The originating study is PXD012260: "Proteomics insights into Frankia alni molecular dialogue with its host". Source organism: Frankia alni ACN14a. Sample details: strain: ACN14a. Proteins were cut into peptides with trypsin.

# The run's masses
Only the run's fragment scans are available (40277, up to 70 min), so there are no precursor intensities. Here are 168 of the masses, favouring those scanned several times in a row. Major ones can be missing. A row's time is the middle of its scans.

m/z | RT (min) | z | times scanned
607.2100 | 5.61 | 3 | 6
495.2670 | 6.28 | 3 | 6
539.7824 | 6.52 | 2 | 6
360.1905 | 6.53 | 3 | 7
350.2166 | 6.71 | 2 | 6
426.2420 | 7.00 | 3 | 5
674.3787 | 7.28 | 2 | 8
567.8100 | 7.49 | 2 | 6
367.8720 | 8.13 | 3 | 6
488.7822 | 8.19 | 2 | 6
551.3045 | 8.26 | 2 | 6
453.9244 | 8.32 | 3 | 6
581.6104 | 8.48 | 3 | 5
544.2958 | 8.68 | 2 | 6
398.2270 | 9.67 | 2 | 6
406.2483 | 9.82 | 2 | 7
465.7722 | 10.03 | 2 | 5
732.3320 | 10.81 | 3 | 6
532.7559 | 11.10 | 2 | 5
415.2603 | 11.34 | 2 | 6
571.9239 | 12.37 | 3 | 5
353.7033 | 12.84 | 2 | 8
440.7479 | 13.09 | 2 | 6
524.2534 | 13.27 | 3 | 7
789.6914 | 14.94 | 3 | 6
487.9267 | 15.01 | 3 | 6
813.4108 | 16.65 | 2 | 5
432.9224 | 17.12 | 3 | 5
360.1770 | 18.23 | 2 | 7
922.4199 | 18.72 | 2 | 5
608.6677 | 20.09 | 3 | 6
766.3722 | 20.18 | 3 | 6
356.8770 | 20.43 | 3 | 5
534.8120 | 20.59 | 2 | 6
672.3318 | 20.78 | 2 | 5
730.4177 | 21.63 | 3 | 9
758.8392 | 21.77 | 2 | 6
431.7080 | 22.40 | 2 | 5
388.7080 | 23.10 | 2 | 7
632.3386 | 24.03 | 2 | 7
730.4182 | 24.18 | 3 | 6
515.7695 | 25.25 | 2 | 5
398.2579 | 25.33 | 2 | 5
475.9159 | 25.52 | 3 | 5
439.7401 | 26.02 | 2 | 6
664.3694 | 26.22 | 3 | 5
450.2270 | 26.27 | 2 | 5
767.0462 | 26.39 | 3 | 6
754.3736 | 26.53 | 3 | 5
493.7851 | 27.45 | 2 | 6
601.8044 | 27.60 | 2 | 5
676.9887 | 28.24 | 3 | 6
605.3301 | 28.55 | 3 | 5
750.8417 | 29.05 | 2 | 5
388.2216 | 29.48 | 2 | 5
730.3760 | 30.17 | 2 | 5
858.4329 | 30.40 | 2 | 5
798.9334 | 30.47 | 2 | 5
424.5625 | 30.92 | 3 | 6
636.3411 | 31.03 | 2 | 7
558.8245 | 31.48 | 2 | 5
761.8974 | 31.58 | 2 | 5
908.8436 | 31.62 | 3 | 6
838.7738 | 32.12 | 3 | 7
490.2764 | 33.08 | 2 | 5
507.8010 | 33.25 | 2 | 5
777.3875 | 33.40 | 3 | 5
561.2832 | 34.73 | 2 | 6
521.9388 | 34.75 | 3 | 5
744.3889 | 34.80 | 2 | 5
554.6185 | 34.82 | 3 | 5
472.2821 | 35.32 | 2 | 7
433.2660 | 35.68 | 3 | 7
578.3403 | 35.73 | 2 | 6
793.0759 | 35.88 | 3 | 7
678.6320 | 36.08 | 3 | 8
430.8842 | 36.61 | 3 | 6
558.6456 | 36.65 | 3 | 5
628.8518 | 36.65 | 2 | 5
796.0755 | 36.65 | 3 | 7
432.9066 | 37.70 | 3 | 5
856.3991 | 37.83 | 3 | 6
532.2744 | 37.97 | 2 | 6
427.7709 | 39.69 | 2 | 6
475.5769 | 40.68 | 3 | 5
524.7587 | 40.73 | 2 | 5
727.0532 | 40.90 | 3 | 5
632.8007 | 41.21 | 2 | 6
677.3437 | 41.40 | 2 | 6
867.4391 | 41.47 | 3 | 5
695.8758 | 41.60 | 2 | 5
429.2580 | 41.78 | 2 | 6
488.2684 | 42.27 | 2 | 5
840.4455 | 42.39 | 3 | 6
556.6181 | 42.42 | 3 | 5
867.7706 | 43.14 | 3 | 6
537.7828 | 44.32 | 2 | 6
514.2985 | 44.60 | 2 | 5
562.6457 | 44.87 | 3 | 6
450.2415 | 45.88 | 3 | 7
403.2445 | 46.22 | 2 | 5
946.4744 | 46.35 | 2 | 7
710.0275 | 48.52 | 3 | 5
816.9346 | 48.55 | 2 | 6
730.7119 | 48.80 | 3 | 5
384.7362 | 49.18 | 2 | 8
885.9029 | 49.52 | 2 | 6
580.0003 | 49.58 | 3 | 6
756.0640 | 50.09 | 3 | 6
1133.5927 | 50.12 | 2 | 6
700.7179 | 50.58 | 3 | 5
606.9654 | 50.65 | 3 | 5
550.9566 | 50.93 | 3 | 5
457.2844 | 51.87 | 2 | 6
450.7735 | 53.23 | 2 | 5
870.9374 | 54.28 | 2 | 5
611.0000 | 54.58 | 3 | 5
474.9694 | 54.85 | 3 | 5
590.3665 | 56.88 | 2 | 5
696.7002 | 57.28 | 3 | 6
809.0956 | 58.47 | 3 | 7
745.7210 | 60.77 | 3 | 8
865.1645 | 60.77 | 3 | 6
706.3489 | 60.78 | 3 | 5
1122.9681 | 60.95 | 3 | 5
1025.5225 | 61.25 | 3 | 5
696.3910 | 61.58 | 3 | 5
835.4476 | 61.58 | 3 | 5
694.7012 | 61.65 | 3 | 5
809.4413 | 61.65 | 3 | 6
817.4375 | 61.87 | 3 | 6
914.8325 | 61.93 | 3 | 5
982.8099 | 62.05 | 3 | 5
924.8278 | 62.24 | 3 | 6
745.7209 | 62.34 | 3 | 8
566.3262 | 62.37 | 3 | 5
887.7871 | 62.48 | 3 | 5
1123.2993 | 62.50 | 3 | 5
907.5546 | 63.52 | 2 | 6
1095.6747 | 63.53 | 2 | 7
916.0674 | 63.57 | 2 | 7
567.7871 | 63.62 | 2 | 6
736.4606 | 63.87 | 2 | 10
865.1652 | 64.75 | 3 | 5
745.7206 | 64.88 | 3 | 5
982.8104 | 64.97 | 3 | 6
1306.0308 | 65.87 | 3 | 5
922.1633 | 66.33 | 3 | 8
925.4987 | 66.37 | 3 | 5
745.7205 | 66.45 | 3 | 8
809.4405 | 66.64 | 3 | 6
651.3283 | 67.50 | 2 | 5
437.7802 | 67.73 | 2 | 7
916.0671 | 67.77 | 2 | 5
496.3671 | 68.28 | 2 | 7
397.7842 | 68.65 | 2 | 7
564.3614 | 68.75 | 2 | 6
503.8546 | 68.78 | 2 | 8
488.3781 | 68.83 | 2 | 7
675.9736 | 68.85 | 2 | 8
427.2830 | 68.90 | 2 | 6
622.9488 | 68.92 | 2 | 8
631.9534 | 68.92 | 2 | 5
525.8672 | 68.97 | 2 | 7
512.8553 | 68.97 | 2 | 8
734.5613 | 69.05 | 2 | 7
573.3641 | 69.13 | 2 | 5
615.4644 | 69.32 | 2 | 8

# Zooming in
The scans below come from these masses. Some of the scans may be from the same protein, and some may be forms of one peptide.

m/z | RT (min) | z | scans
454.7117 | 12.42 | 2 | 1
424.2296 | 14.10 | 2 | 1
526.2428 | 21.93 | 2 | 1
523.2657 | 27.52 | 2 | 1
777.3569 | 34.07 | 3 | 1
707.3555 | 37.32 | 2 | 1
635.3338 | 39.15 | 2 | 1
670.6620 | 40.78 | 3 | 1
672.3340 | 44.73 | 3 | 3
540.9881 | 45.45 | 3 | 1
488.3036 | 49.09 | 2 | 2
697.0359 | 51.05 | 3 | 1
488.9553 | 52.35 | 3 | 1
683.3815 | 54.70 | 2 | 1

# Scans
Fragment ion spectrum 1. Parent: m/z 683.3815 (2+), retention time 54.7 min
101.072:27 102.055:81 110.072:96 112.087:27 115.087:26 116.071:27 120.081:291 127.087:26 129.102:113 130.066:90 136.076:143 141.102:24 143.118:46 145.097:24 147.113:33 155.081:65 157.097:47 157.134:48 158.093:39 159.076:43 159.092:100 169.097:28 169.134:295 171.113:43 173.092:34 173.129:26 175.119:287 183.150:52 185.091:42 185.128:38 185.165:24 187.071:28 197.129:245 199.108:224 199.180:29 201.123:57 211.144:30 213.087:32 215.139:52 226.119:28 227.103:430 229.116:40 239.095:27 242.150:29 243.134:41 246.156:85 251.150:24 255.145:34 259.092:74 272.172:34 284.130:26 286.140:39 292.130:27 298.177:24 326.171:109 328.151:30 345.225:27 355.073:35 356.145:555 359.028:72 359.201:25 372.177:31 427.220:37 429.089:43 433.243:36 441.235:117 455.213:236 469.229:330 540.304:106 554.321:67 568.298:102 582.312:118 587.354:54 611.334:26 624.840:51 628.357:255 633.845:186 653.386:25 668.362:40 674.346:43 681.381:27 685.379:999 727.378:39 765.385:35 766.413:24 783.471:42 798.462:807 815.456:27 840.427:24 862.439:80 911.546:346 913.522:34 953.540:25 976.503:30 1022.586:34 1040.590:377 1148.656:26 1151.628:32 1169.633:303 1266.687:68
Peptide: VPEEILGPWVAR (0.99)
From: MrfA-like Zn-binding domain-containing protein (FRAAL0263, Q0RU05)
Peak annotations:
102.055  immonium E
112.087  immonium R-NH3
127.087  internal GP-CO
143.118  internal LG-CO
155.081  internal GP
158.093  y1-NH3
159.092  immonium W
169.134  a2
171.113  internal LG
175.119  y1
197.129  b2
199.108  internal PE-CO
215.139  internal EI-CO
227.103  internal PE
243.134  internal EI
246.156  y2
259.092  internal EE
298.177  a3
326.171  b3
345.225  y3
356.145  internal PEE
372.177  internal EEI
427.220  a4
455.213  b4
469.229  internal PEEI
540.304  a5
568.298  b5
582.312  internal PEEIL
611.334  y5-NH3
624.840  y11-H2O²⁺
628.357  y5
633.845  y11²⁺
653.386  a6
681.381  b6
685.379  y6
798.462  y7
911.546  y8
1022.586  y9-H2O
1040.590  y9
1151.628  y10-H2O
1169.633  y10
1266.687  y11

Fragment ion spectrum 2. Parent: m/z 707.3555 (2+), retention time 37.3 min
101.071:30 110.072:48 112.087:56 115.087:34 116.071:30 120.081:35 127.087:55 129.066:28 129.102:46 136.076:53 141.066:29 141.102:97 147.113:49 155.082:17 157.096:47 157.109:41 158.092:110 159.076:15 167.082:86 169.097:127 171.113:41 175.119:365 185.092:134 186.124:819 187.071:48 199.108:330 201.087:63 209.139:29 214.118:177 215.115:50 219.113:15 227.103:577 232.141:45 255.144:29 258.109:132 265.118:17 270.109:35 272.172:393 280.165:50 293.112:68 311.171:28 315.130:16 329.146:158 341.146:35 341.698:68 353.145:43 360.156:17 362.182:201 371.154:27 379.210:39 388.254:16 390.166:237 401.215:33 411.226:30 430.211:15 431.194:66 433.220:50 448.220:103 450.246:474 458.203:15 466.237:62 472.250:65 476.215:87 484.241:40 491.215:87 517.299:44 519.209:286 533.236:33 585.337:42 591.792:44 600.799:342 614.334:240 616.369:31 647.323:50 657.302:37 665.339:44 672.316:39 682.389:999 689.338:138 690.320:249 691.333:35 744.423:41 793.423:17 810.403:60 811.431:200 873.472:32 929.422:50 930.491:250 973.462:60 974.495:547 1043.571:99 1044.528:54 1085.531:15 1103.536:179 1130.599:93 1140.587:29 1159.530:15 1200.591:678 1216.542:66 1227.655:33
Peptide: NVPEYEPIAEPR (0.99)
From: MrfA-like Zn-binding domain-containing protein (FRAAL0263, Q0RU05)
Peak annotations:
112.087  immonium R-NH3
136.076  immonium Y
157.109  y1-H2O
158.092  y1-NH3
175.119  y1
186.124  a2
199.108  internal PE-CO
201.087  internal AE
214.118  b2
227.103  internal PE
255.144  y2-NH3
265.118  internal EY-CO
272.172  y2
293.112  internal EY
311.171  b3
341.698  y6²⁺
390.166  internal PEY
401.215  y3
411.226  internal EPIA
472.250  y4
519.209  internal PEYE
585.337  y5
591.792  y10-H2O²⁺
600.799  y10²⁺
682.389  y6
793.423  y7-H2O
811.431  y7
974.495  y8
1085.531  y9-H2O
1103.536  y9
1200.591  y10

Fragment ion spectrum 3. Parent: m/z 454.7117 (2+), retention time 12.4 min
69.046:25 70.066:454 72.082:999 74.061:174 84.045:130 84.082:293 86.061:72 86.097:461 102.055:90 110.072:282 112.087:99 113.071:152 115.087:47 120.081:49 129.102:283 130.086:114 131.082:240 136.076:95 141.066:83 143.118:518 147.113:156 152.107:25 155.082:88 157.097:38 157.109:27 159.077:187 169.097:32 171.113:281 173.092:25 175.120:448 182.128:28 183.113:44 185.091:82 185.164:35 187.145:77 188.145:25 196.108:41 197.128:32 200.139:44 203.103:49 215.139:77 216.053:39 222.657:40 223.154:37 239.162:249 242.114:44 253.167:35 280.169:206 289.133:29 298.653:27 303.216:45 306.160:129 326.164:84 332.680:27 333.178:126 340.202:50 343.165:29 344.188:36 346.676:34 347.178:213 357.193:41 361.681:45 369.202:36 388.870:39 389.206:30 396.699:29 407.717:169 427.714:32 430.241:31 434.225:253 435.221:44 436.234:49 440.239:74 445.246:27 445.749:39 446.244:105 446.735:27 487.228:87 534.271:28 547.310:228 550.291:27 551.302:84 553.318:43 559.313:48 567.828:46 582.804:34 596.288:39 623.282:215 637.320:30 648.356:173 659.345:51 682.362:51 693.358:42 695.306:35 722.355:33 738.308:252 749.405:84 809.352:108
Peptide: VADSTEMR (0.99)
From: MrfA-like Zn-binding domain-containing protein (FRAAL0263, Q0RU05)
Peak annotations:
72.082  immonium V
74.061  immonium T
84.045  immonium E-H2O
102.055  immonium E
112.087  immonium R-NH3
143.118  a2
157.109  y1-H2O
171.113  b2
175.120  y1
289.133  y2-NH3
306.160  y2
623.282  y5
738.308  y6
809.352  y7

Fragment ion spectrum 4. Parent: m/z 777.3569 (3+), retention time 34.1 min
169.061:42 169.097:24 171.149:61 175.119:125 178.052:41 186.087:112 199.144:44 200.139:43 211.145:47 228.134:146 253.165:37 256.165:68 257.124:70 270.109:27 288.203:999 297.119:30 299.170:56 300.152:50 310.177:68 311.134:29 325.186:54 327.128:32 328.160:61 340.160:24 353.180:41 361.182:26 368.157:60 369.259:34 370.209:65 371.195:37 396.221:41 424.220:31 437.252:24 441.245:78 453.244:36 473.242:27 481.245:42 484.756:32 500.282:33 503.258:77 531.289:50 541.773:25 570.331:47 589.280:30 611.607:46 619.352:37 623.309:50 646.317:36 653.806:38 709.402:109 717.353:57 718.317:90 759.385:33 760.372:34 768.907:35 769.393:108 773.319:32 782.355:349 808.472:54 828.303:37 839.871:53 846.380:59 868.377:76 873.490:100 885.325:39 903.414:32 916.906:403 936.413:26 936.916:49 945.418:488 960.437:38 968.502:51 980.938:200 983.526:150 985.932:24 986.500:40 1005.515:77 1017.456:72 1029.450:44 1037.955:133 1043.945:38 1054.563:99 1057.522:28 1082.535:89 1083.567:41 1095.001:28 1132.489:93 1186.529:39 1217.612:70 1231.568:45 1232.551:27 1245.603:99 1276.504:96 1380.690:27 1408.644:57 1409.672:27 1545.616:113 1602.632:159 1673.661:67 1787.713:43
Peptide: AALNAGPGDGAEEGDERGYPDLR (0.99)
From: MrfA-like Zn-binding domain-containing protein (FRAAL0263, Q0RU05)
Peak annotations:
175.119  y1
186.087  internal NA
200.139  internal LN-CO
228.134  internal LN
256.165  b3
270.109  internal PGD
288.203  y2
299.170  internal ALN
327.128  internal GPGD
340.160  internal NAGP
353.180  b4-NH3
370.209  b4
424.220  b5-NH3
441.245  b5
481.245  b6-NH3
500.282  y4
503.258  y8²⁺
589.280  y10²⁺
646.317  y5-NH3
653.806  y11²⁺
782.355  y14²⁺
839.871  y15²⁺
868.377  y16²⁺
916.906  y17²⁺
936.413  y18-H2O²⁺
936.916  y18-H2O²⁺ iso1
945.418  y18²⁺
980.938  y19²⁺
1005.515  y8
1029.450  y20-NH3²⁺
1037.955  y20²⁺
Likely co-fragmented peptide: VVVDKENTTIVDGGGEADAVADR [z=3] - b2 199.144, y3 361.182, y5 531.289, y7 717.353, y9 903.414, y10 960.437, y11 1017.456, y12 1132.489

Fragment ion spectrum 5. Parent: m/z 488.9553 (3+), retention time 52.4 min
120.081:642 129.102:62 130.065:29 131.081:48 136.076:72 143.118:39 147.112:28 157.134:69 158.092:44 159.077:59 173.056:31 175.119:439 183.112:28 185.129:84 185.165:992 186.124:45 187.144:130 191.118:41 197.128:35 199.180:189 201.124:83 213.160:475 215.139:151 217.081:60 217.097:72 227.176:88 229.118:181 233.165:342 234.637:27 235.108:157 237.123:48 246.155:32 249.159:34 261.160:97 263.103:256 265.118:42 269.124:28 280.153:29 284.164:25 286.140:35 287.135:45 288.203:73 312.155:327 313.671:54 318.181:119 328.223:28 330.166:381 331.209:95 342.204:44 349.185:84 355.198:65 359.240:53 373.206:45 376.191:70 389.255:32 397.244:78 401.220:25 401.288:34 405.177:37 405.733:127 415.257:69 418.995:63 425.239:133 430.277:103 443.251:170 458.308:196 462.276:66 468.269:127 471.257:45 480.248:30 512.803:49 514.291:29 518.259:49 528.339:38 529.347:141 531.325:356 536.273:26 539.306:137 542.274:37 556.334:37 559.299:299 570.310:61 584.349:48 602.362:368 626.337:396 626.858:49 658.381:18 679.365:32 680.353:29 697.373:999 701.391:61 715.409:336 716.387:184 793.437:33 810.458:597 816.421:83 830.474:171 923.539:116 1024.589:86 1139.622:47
Peptide: VLLDTLIASAHGVR (0.99)
From: RNA-binding protein (FRAAL5101, Q0RFK2)
Peak annotations:
158.092  y1-NH3
175.119  y1
185.165  a2
213.160  b2
234.637  y4²⁺
312.155  internal LDT-H2O
313.671  y6²⁺
328.223  internal TLI
330.166  internal LDT
331.209  y3
342.204  internal LLD
405.733  y8²⁺
443.251  internal LLDT
462.276  y9²⁺
468.269  y4
512.803  y10²⁺
539.306  y5
570.310  y11²⁺
626.337  y6
626.858  y12²⁺
679.365  y7-H2O
680.353  y7-NH3
697.373  y7
793.437  y8-NH3
810.458  y8
923.539  y9
1024.589  y10
1139.622  y11
Likely co-fragmented peptide: SAITYIDGDAGILR [z=3] - b2 159.077, y2 288.203, b4 373.206, y3 401.288, y4 458.308, y5 529.347, b5 536.273, y7 701.391, y8 816.421

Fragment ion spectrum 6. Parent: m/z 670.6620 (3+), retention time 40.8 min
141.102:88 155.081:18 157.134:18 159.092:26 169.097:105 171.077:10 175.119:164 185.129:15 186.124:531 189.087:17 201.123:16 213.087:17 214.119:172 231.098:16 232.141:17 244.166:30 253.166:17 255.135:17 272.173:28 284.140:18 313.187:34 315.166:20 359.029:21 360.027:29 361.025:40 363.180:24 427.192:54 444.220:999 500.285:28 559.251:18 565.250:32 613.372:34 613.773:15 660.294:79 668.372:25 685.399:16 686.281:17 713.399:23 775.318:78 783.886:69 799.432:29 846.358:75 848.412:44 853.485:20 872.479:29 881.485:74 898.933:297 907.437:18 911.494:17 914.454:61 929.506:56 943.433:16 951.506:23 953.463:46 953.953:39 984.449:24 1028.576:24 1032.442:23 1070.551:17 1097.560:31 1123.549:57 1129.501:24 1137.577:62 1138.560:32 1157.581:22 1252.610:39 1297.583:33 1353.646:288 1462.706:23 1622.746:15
Peptide: NVTELRPAPWADTDPGDR (0.99)
From: MrfA-like Zn-binding domain-containing protein (FRAAL0263, Q0RU05)
Peak annotations:
141.102  internal PA-CO
155.081  internal PG
159.092  immonium W
169.097  internal PA
175.119  y1
186.124  a2
201.123  internal VT
213.087  internal DP
214.119  b2
231.098  internal TE
284.140  internal PW
315.166  b3
427.192  y4-NH3
444.220  y4
500.285  internal TELR
559.251  y5
565.250  y10²⁺
660.294  y6
685.399  a6
686.281  internal PWADTD
713.399  b6
775.318  y7
783.886  b14²⁺
846.358  y8
848.412  y15²⁺
853.485  a8
881.485  b8
898.933  y16²⁺
1032.442  y9
1129.501  y10
1297.583  y12
Likely co-fragmented peptide: VNVVGPGLTVTER [z=2] - b3 313.187, y8 872.479, y9 929.506, y10 1028.576

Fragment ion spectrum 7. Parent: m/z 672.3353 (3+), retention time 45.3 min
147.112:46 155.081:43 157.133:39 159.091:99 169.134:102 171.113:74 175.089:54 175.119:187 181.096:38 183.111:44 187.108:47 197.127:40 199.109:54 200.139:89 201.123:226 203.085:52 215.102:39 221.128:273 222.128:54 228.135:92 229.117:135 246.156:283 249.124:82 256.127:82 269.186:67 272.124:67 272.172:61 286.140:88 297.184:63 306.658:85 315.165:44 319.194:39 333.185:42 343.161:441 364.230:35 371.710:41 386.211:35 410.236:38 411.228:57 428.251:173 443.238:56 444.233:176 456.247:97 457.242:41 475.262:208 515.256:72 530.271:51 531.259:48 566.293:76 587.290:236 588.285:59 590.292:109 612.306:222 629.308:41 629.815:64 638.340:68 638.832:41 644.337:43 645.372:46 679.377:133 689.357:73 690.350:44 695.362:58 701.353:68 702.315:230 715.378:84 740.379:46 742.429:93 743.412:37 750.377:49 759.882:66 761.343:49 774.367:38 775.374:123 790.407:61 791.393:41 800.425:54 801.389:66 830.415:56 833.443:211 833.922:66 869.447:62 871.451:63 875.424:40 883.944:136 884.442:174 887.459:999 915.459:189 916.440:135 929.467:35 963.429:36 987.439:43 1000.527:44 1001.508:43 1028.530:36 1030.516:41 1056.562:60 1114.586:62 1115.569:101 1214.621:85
Peptide: TFTFENPWLHRPQDAR (0.90)
From: MrfA-like Zn-binding domain-containing protein (FRAAL0263, Q0RU05)
Peak annotations:
159.091  immonium W
175.119  y1
181.096  y3²⁺
221.128  a2
246.156  y2
249.124  b2
638.340  y10²⁺
695.362  y11²⁺
759.882  y12²⁺
875.424  y14-NH3²⁺
883.944  y14²⁺
884.442  y14²⁺ iso1
Likely co-fragmented peptide: DLGGLPTVDGAATR [z=2] - b2 229.117, b3 286.140, b4 343.161, b5 456.247, y5 475.262, y6 590.292, y7 689.357, y8 790.407, y9 887.459, y12 1114.586

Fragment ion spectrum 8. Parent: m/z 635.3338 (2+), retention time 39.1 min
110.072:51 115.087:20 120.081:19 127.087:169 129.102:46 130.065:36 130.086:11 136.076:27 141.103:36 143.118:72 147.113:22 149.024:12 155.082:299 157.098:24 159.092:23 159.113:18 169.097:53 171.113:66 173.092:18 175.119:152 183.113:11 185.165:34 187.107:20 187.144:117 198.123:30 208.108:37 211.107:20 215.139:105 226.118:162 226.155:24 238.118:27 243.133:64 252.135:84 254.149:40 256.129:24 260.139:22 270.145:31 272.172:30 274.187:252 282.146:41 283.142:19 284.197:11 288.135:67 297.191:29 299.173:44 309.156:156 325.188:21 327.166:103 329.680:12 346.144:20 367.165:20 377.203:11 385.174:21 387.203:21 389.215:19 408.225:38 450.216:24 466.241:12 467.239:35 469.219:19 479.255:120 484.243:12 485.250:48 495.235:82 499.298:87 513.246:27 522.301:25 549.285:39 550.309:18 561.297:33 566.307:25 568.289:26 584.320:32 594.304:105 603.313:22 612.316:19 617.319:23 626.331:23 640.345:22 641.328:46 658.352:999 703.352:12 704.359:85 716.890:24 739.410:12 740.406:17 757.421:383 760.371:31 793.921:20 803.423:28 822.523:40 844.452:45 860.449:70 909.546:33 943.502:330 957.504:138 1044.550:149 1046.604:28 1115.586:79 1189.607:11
Peptide: GPATWVPASEVR (0.99)
From: MrfA-like Zn-binding domain-containing protein (FRAAL0263, Q0RU05)
Peak annotations:
127.087  a2
141.103  internal PA-CO
155.082  b2
159.092  immonium W
169.097  internal PA
173.092  internal AT
175.119  y1
198.123  a3
208.108  b3-H2O
226.118  b3
238.118  internal PAS-H2O
252.135  internal PAT-H2O
256.129  internal PAS
260.139  internal TW-CO
270.145  internal PAT
274.187  y2
288.135  internal TW
299.173  a4
309.156  b4-H2O
327.166  b4
329.680  y6²⁺
385.174  internal PASE
387.203  internal TWV
484.243  internal PASEV
485.250  a5
495.235  b5-H2O
513.246  b5
561.297  y5
584.320  a6
594.304  b6-H2O
612.316  b6
626.331  p-H2O²⁺
640.345  y6-H2O
641.328  y6-NH3
658.352  y6
739.410  y7-H2O
757.421  y7
943.502  y8
1044.550  y9
1115.586  y10
Likely co-fragmented peptide: ELAPGVTVDDVR [z=2] - b2 243.133, y3 389.215, y5 603.313, y6 704.359, y7 803.423, y8 860.449, y9 957.504

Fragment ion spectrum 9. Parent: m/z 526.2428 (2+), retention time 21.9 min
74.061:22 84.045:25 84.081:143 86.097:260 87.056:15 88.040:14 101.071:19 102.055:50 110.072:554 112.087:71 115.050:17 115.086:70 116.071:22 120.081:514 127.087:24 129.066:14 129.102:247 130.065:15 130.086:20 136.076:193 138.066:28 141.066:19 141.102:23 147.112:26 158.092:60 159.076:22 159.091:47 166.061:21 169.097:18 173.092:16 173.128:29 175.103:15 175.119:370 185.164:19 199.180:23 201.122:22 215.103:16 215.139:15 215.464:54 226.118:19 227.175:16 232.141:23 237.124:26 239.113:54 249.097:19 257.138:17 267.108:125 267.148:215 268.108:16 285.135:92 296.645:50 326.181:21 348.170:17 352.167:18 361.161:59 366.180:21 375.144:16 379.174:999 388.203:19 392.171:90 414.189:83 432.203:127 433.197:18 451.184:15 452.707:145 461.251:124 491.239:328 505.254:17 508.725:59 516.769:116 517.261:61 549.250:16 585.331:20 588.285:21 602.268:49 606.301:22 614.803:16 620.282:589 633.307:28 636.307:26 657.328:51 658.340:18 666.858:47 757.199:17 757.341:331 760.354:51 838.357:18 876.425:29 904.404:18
Peptide: FFHEVC(cam)GR (0.99)
From: MrfA-like Zn-binding domain-containing protein (FRAAL0263, Q0RU05)
Peak annotations:
84.045  immonium E-H2O
102.055  immonium E
110.072  immonium H
112.087  immonium R-NH3
120.081  immonium F
158.092  y1-NH3
175.119  y1
232.141  y2
239.113  internal HE-CO
249.097  internal HE-H2O
257.138  internal FH-CO
267.108  internal HE
267.148  a2
285.135  internal FH
366.180  internal HEV
375.144  y3-NH3
379.174  y6²⁺
392.171  y3
414.189  b3-H2O
432.203  b3
452.707  y7²⁺
491.239  y4
602.268  y5-H2O
620.282  y5
757.341  y6
904.404  y7

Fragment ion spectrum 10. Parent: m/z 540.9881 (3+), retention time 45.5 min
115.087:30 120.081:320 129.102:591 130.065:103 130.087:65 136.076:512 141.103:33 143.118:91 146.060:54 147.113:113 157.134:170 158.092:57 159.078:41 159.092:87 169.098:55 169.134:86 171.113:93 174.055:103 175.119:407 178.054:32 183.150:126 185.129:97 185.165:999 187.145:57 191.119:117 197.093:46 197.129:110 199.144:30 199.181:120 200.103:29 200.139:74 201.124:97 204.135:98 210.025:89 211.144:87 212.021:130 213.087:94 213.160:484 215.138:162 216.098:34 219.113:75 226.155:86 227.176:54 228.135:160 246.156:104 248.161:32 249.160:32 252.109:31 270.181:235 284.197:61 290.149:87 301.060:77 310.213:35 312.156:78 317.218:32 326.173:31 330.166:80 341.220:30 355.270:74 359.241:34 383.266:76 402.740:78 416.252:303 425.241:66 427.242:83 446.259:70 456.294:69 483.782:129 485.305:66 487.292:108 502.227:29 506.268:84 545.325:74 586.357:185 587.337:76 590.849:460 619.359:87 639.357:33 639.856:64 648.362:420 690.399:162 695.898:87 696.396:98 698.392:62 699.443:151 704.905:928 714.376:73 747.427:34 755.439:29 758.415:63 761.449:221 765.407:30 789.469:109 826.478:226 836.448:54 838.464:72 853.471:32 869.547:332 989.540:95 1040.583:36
Against scan 5, this peptide measures about 156.10 Da heavier. Shared peaks include that scan's b2 and y1. Moved by the same mass, divided by the ion's charge: that scan's y7 to 853.471 (y8 here), y8²⁺ to 483.782 (y9²⁺ here), y10²⁺ to 590.849 (y11²⁺ here), y11²⁺ to 648.362 (y12²⁺ here), y12²⁺ to 704.905 (y13²⁺ here).
Peptide: VLLDTLIASAHGVRR (0.95)
From: RNA-binding protein (FRAAL5101, Q0RFK2)
Peak annotations:
158.092  y1-NH3
175.119  y1
185.165  a2
213.160  b2
312.156  internal LDT-H2O
330.166  internal LDT
427.242  y8²⁺
483.782  y9²⁺
587.337  b12-H2O²⁺
590.849  y11²⁺
639.357  y12-H2O²⁺
639.856  y12-NH3²⁺
648.362  y12²⁺
695.898  y13-H2O²⁺
696.396  y13-NH3²⁺
704.905  y13²⁺
761.449  y14²⁺
765.407  y7-NH3
836.448  y8-NH3
853.471  y8

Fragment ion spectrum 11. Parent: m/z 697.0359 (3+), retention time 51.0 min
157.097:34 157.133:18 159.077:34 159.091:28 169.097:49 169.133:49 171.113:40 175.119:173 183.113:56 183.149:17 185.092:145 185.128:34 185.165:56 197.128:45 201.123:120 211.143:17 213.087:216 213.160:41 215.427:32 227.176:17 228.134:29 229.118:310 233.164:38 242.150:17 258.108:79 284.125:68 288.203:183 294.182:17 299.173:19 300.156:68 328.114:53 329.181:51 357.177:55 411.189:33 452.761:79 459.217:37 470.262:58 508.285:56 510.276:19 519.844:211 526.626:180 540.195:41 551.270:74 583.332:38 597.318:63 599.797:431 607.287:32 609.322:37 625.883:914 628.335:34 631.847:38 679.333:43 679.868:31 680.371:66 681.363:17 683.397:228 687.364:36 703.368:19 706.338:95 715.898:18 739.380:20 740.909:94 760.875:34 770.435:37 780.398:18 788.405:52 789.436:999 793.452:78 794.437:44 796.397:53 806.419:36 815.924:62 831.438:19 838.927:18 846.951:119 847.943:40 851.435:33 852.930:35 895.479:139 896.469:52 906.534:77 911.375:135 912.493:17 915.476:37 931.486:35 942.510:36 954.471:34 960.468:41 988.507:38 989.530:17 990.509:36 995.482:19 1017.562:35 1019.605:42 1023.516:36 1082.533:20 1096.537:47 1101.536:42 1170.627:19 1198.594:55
Peptide: LDAPDPDDPDLVIRAPLTR (0.99)
From: MrfA-like Zn-binding domain-containing protein (FRAAL0263, Q0RU05)
Peak annotations:
169.097  internal AP
175.119  y1
183.149  internal PL-CO
185.092  internal PD-CO
185.165  internal LV-CO
201.123  a2
211.143  internal PL
213.087  internal PD
213.160  internal LV
229.118  b2
284.125  internal DAP
300.156  b3
328.114  internal DPD
519.844  y9²⁺
540.195  internal PDPDD
597.318  y16³⁺
625.883  y11²⁺
683.397  y12²⁺
740.909  y13²⁺
789.436  y14²⁺
846.951  y15²⁺
895.479  y16²⁺
988.507  y18²⁺

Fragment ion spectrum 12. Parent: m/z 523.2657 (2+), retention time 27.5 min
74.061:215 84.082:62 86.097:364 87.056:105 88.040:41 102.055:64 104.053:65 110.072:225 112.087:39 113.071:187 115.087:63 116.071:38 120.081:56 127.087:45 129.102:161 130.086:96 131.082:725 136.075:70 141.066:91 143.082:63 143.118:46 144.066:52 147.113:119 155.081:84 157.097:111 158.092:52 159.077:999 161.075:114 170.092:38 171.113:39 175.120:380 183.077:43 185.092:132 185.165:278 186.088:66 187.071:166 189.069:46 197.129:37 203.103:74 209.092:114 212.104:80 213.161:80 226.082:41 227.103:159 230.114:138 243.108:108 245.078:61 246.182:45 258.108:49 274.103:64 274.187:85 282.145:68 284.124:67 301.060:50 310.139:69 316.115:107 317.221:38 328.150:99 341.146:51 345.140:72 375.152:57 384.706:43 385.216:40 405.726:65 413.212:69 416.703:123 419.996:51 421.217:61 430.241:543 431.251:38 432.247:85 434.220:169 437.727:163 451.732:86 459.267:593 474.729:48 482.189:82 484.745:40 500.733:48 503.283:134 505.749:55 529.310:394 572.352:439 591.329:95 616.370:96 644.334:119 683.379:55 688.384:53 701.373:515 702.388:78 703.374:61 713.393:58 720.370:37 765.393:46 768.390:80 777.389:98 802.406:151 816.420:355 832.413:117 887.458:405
Peptide: SAADELGQVR (0.99)
From: RNA-binding protein (FRAAL5101, Q0RFK2)
Peak annotations:
86.097  immonium L/I
88.040  immonium D
102.055  immonium E
112.087  immonium R-NH3
131.082  a2
141.066  b2-H2O
158.092  y1-NH3
159.077  b2
175.120  y1
212.104  b3-H2O
230.114  b3
258.108  internal AAD
274.187  y2
316.115  internal ADE
345.140  b4
385.216  y3-NH3
459.267  y4
572.352  y5
683.379  y6-H2O
816.420  y7
887.458  y8

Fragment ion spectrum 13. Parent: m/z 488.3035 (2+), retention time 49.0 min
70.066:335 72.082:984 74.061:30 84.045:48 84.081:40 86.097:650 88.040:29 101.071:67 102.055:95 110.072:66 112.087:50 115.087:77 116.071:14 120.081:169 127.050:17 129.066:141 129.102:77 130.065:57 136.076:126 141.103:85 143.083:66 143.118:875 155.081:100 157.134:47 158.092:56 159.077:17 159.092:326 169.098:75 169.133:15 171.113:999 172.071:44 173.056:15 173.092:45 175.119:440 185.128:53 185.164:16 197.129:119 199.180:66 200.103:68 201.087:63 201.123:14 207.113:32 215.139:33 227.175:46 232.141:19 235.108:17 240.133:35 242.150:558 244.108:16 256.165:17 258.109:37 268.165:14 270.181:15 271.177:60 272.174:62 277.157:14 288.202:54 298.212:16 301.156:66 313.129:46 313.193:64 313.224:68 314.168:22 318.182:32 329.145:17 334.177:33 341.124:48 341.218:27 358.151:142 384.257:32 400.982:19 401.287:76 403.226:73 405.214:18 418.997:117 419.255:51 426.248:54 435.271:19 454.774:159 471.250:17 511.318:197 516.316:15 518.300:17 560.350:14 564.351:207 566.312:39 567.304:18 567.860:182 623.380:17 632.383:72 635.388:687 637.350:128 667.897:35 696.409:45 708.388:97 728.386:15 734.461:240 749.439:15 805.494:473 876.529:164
Peptide: VAAVAYLLR (0.99)
From: RNA-binding protein (FRAAL5101, Q0RFK2)
Peak annotations:
72.082  immonium V
86.097  immonium L/I
112.087  immonium R-NH3
115.087  internal AA-CO
136.076  immonium Y
143.083  internal AA
143.118  a2
158.092  y1-NH3
171.113  b2
175.119  y1
199.180  internal LL-CO
207.113  internal AY-CO
227.175  internal LL
235.108  internal AY
242.150  b3
271.177  y2-NH3
277.157  internal YL
288.202  y2
313.224  a4
334.177  internal VAY
341.218  b4
384.257  y3-NH3
401.287  y3
405.214  internal AVAY
564.351  y4
635.388  y5
734.461  y6
805.494  y7
876.529  y8

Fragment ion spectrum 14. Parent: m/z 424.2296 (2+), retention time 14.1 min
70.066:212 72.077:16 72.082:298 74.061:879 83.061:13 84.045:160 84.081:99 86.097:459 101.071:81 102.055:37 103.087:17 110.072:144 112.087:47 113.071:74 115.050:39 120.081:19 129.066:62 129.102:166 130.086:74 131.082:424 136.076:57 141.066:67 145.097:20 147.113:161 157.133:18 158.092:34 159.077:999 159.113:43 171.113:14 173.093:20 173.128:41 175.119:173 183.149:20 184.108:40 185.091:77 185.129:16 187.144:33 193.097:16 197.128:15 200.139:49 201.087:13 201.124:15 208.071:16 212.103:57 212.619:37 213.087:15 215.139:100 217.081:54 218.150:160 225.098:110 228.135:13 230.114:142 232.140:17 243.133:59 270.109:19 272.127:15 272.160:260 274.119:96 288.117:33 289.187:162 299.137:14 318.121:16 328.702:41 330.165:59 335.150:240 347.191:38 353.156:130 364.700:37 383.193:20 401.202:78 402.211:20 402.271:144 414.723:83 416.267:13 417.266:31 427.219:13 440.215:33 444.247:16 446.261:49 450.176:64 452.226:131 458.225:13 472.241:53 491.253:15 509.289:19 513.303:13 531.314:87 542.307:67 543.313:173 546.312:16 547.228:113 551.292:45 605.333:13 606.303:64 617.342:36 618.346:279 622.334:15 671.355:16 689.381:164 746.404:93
Peptide: TGASELAAK (0.99)
From: MrfA-like Zn-binding domain-containing protein (FRAAL0263, Q0RU05)
Peak annotations:
74.061  a1
84.045  immonium E-H2O
84.081  immonium K-NH3
86.097  immonium L/I
101.071  internal GA-CO
102.055  immonium E
129.066  internal GA
129.102  y1-H2O
130.086  y1-NH3
131.082  a2
141.066  b2-H2O
147.113  y1
157.133  internal LA-CO
159.077  b2
185.129  internal LA
200.139  y2-H2O
201.124  y2-NH3
212.103  b3-H2O
215.139  internal EL-CO
217.081  internal SE
218.150  y2
230.114  b3
243.133  internal EL
270.109  internal ASE-H2O
272.160  y3-NH3
288.117  internal ASE
289.187  y3
299.137  b4-H2O
330.165  internal SEL
364.700  y8-H2O²⁺
401.202  internal ASEL
402.271  y4
513.303  y5-H2O
531.314  y5
618.346  y6
689.381  y7
746.404  y8

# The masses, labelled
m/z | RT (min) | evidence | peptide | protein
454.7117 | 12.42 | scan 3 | VADSTEMR | MrfA-like Zn-binding domain-containing protein (Q0RU05)
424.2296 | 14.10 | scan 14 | TGASELAAK | MrfA-like Zn-binding domain-containing protein (Q0RU05)
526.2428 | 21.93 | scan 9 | FFHEVC(cam)GR | MrfA-like Zn-binding domain-containing protein (Q0RU05)
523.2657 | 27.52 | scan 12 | SAADELGQVR | RNA-binding protein (Q0RFK2)
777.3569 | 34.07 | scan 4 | AALNAGPGDGAEEGDERGYPDLR | MrfA-like Zn-binding domain-containing protein (Q0RU05)
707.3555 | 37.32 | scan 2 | NVPEYEPIAEPR | MrfA-like Zn-binding domain-containing protein (Q0RU05)
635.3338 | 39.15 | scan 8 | GPATWVPASEVR | MrfA-like Zn-binding domain-containing protein (Q0RU05)
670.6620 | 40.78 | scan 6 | NVTELRPAPWADTDPGDR | MrfA-like Zn-binding domain-containing protein (Q0RU05)
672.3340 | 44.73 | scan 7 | TFTFENPWLHRPQDAR | MrfA-like Zn-binding domain-containing protein (Q0RU05)
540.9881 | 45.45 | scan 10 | VLLDTLIASAHGVRR | RNA-binding protein (Q0RFK2)
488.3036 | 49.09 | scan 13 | VAAVAYLLR | RNA-binding protein (Q0RFK2)
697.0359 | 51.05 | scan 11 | LDAPDPDDPDLVIRAPLTR | MrfA-like Zn-binding domain-containing protein (Q0RU05)
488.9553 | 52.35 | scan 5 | VLLDTLIASAHGVR | RNA-binding protein (Q0RFK2)
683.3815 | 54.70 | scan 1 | VPEEILGPWVAR | MrfA-like Zn-binding domain-containing protein (Q0RU05)

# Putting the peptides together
- Scans 1, 2, 3, 4, 6, 7, 8, 9, 11 and 14: 10 peptides of MrfA-like Zn-binding domain-containing protein (FRAAL0263, Q0RU05). These scans cover residues 46-57, 69-86, 119-142, 272-280, 327-349, 406-436 and 444-463 of its 641 residues.
- Scans 5, 10, 12 and 13: 4 peptides of RNA-binding protein (FRAAL5101, Q0RFK2). These scans cover residues 95-103, 147-156 and 246-260 of its 436 residues.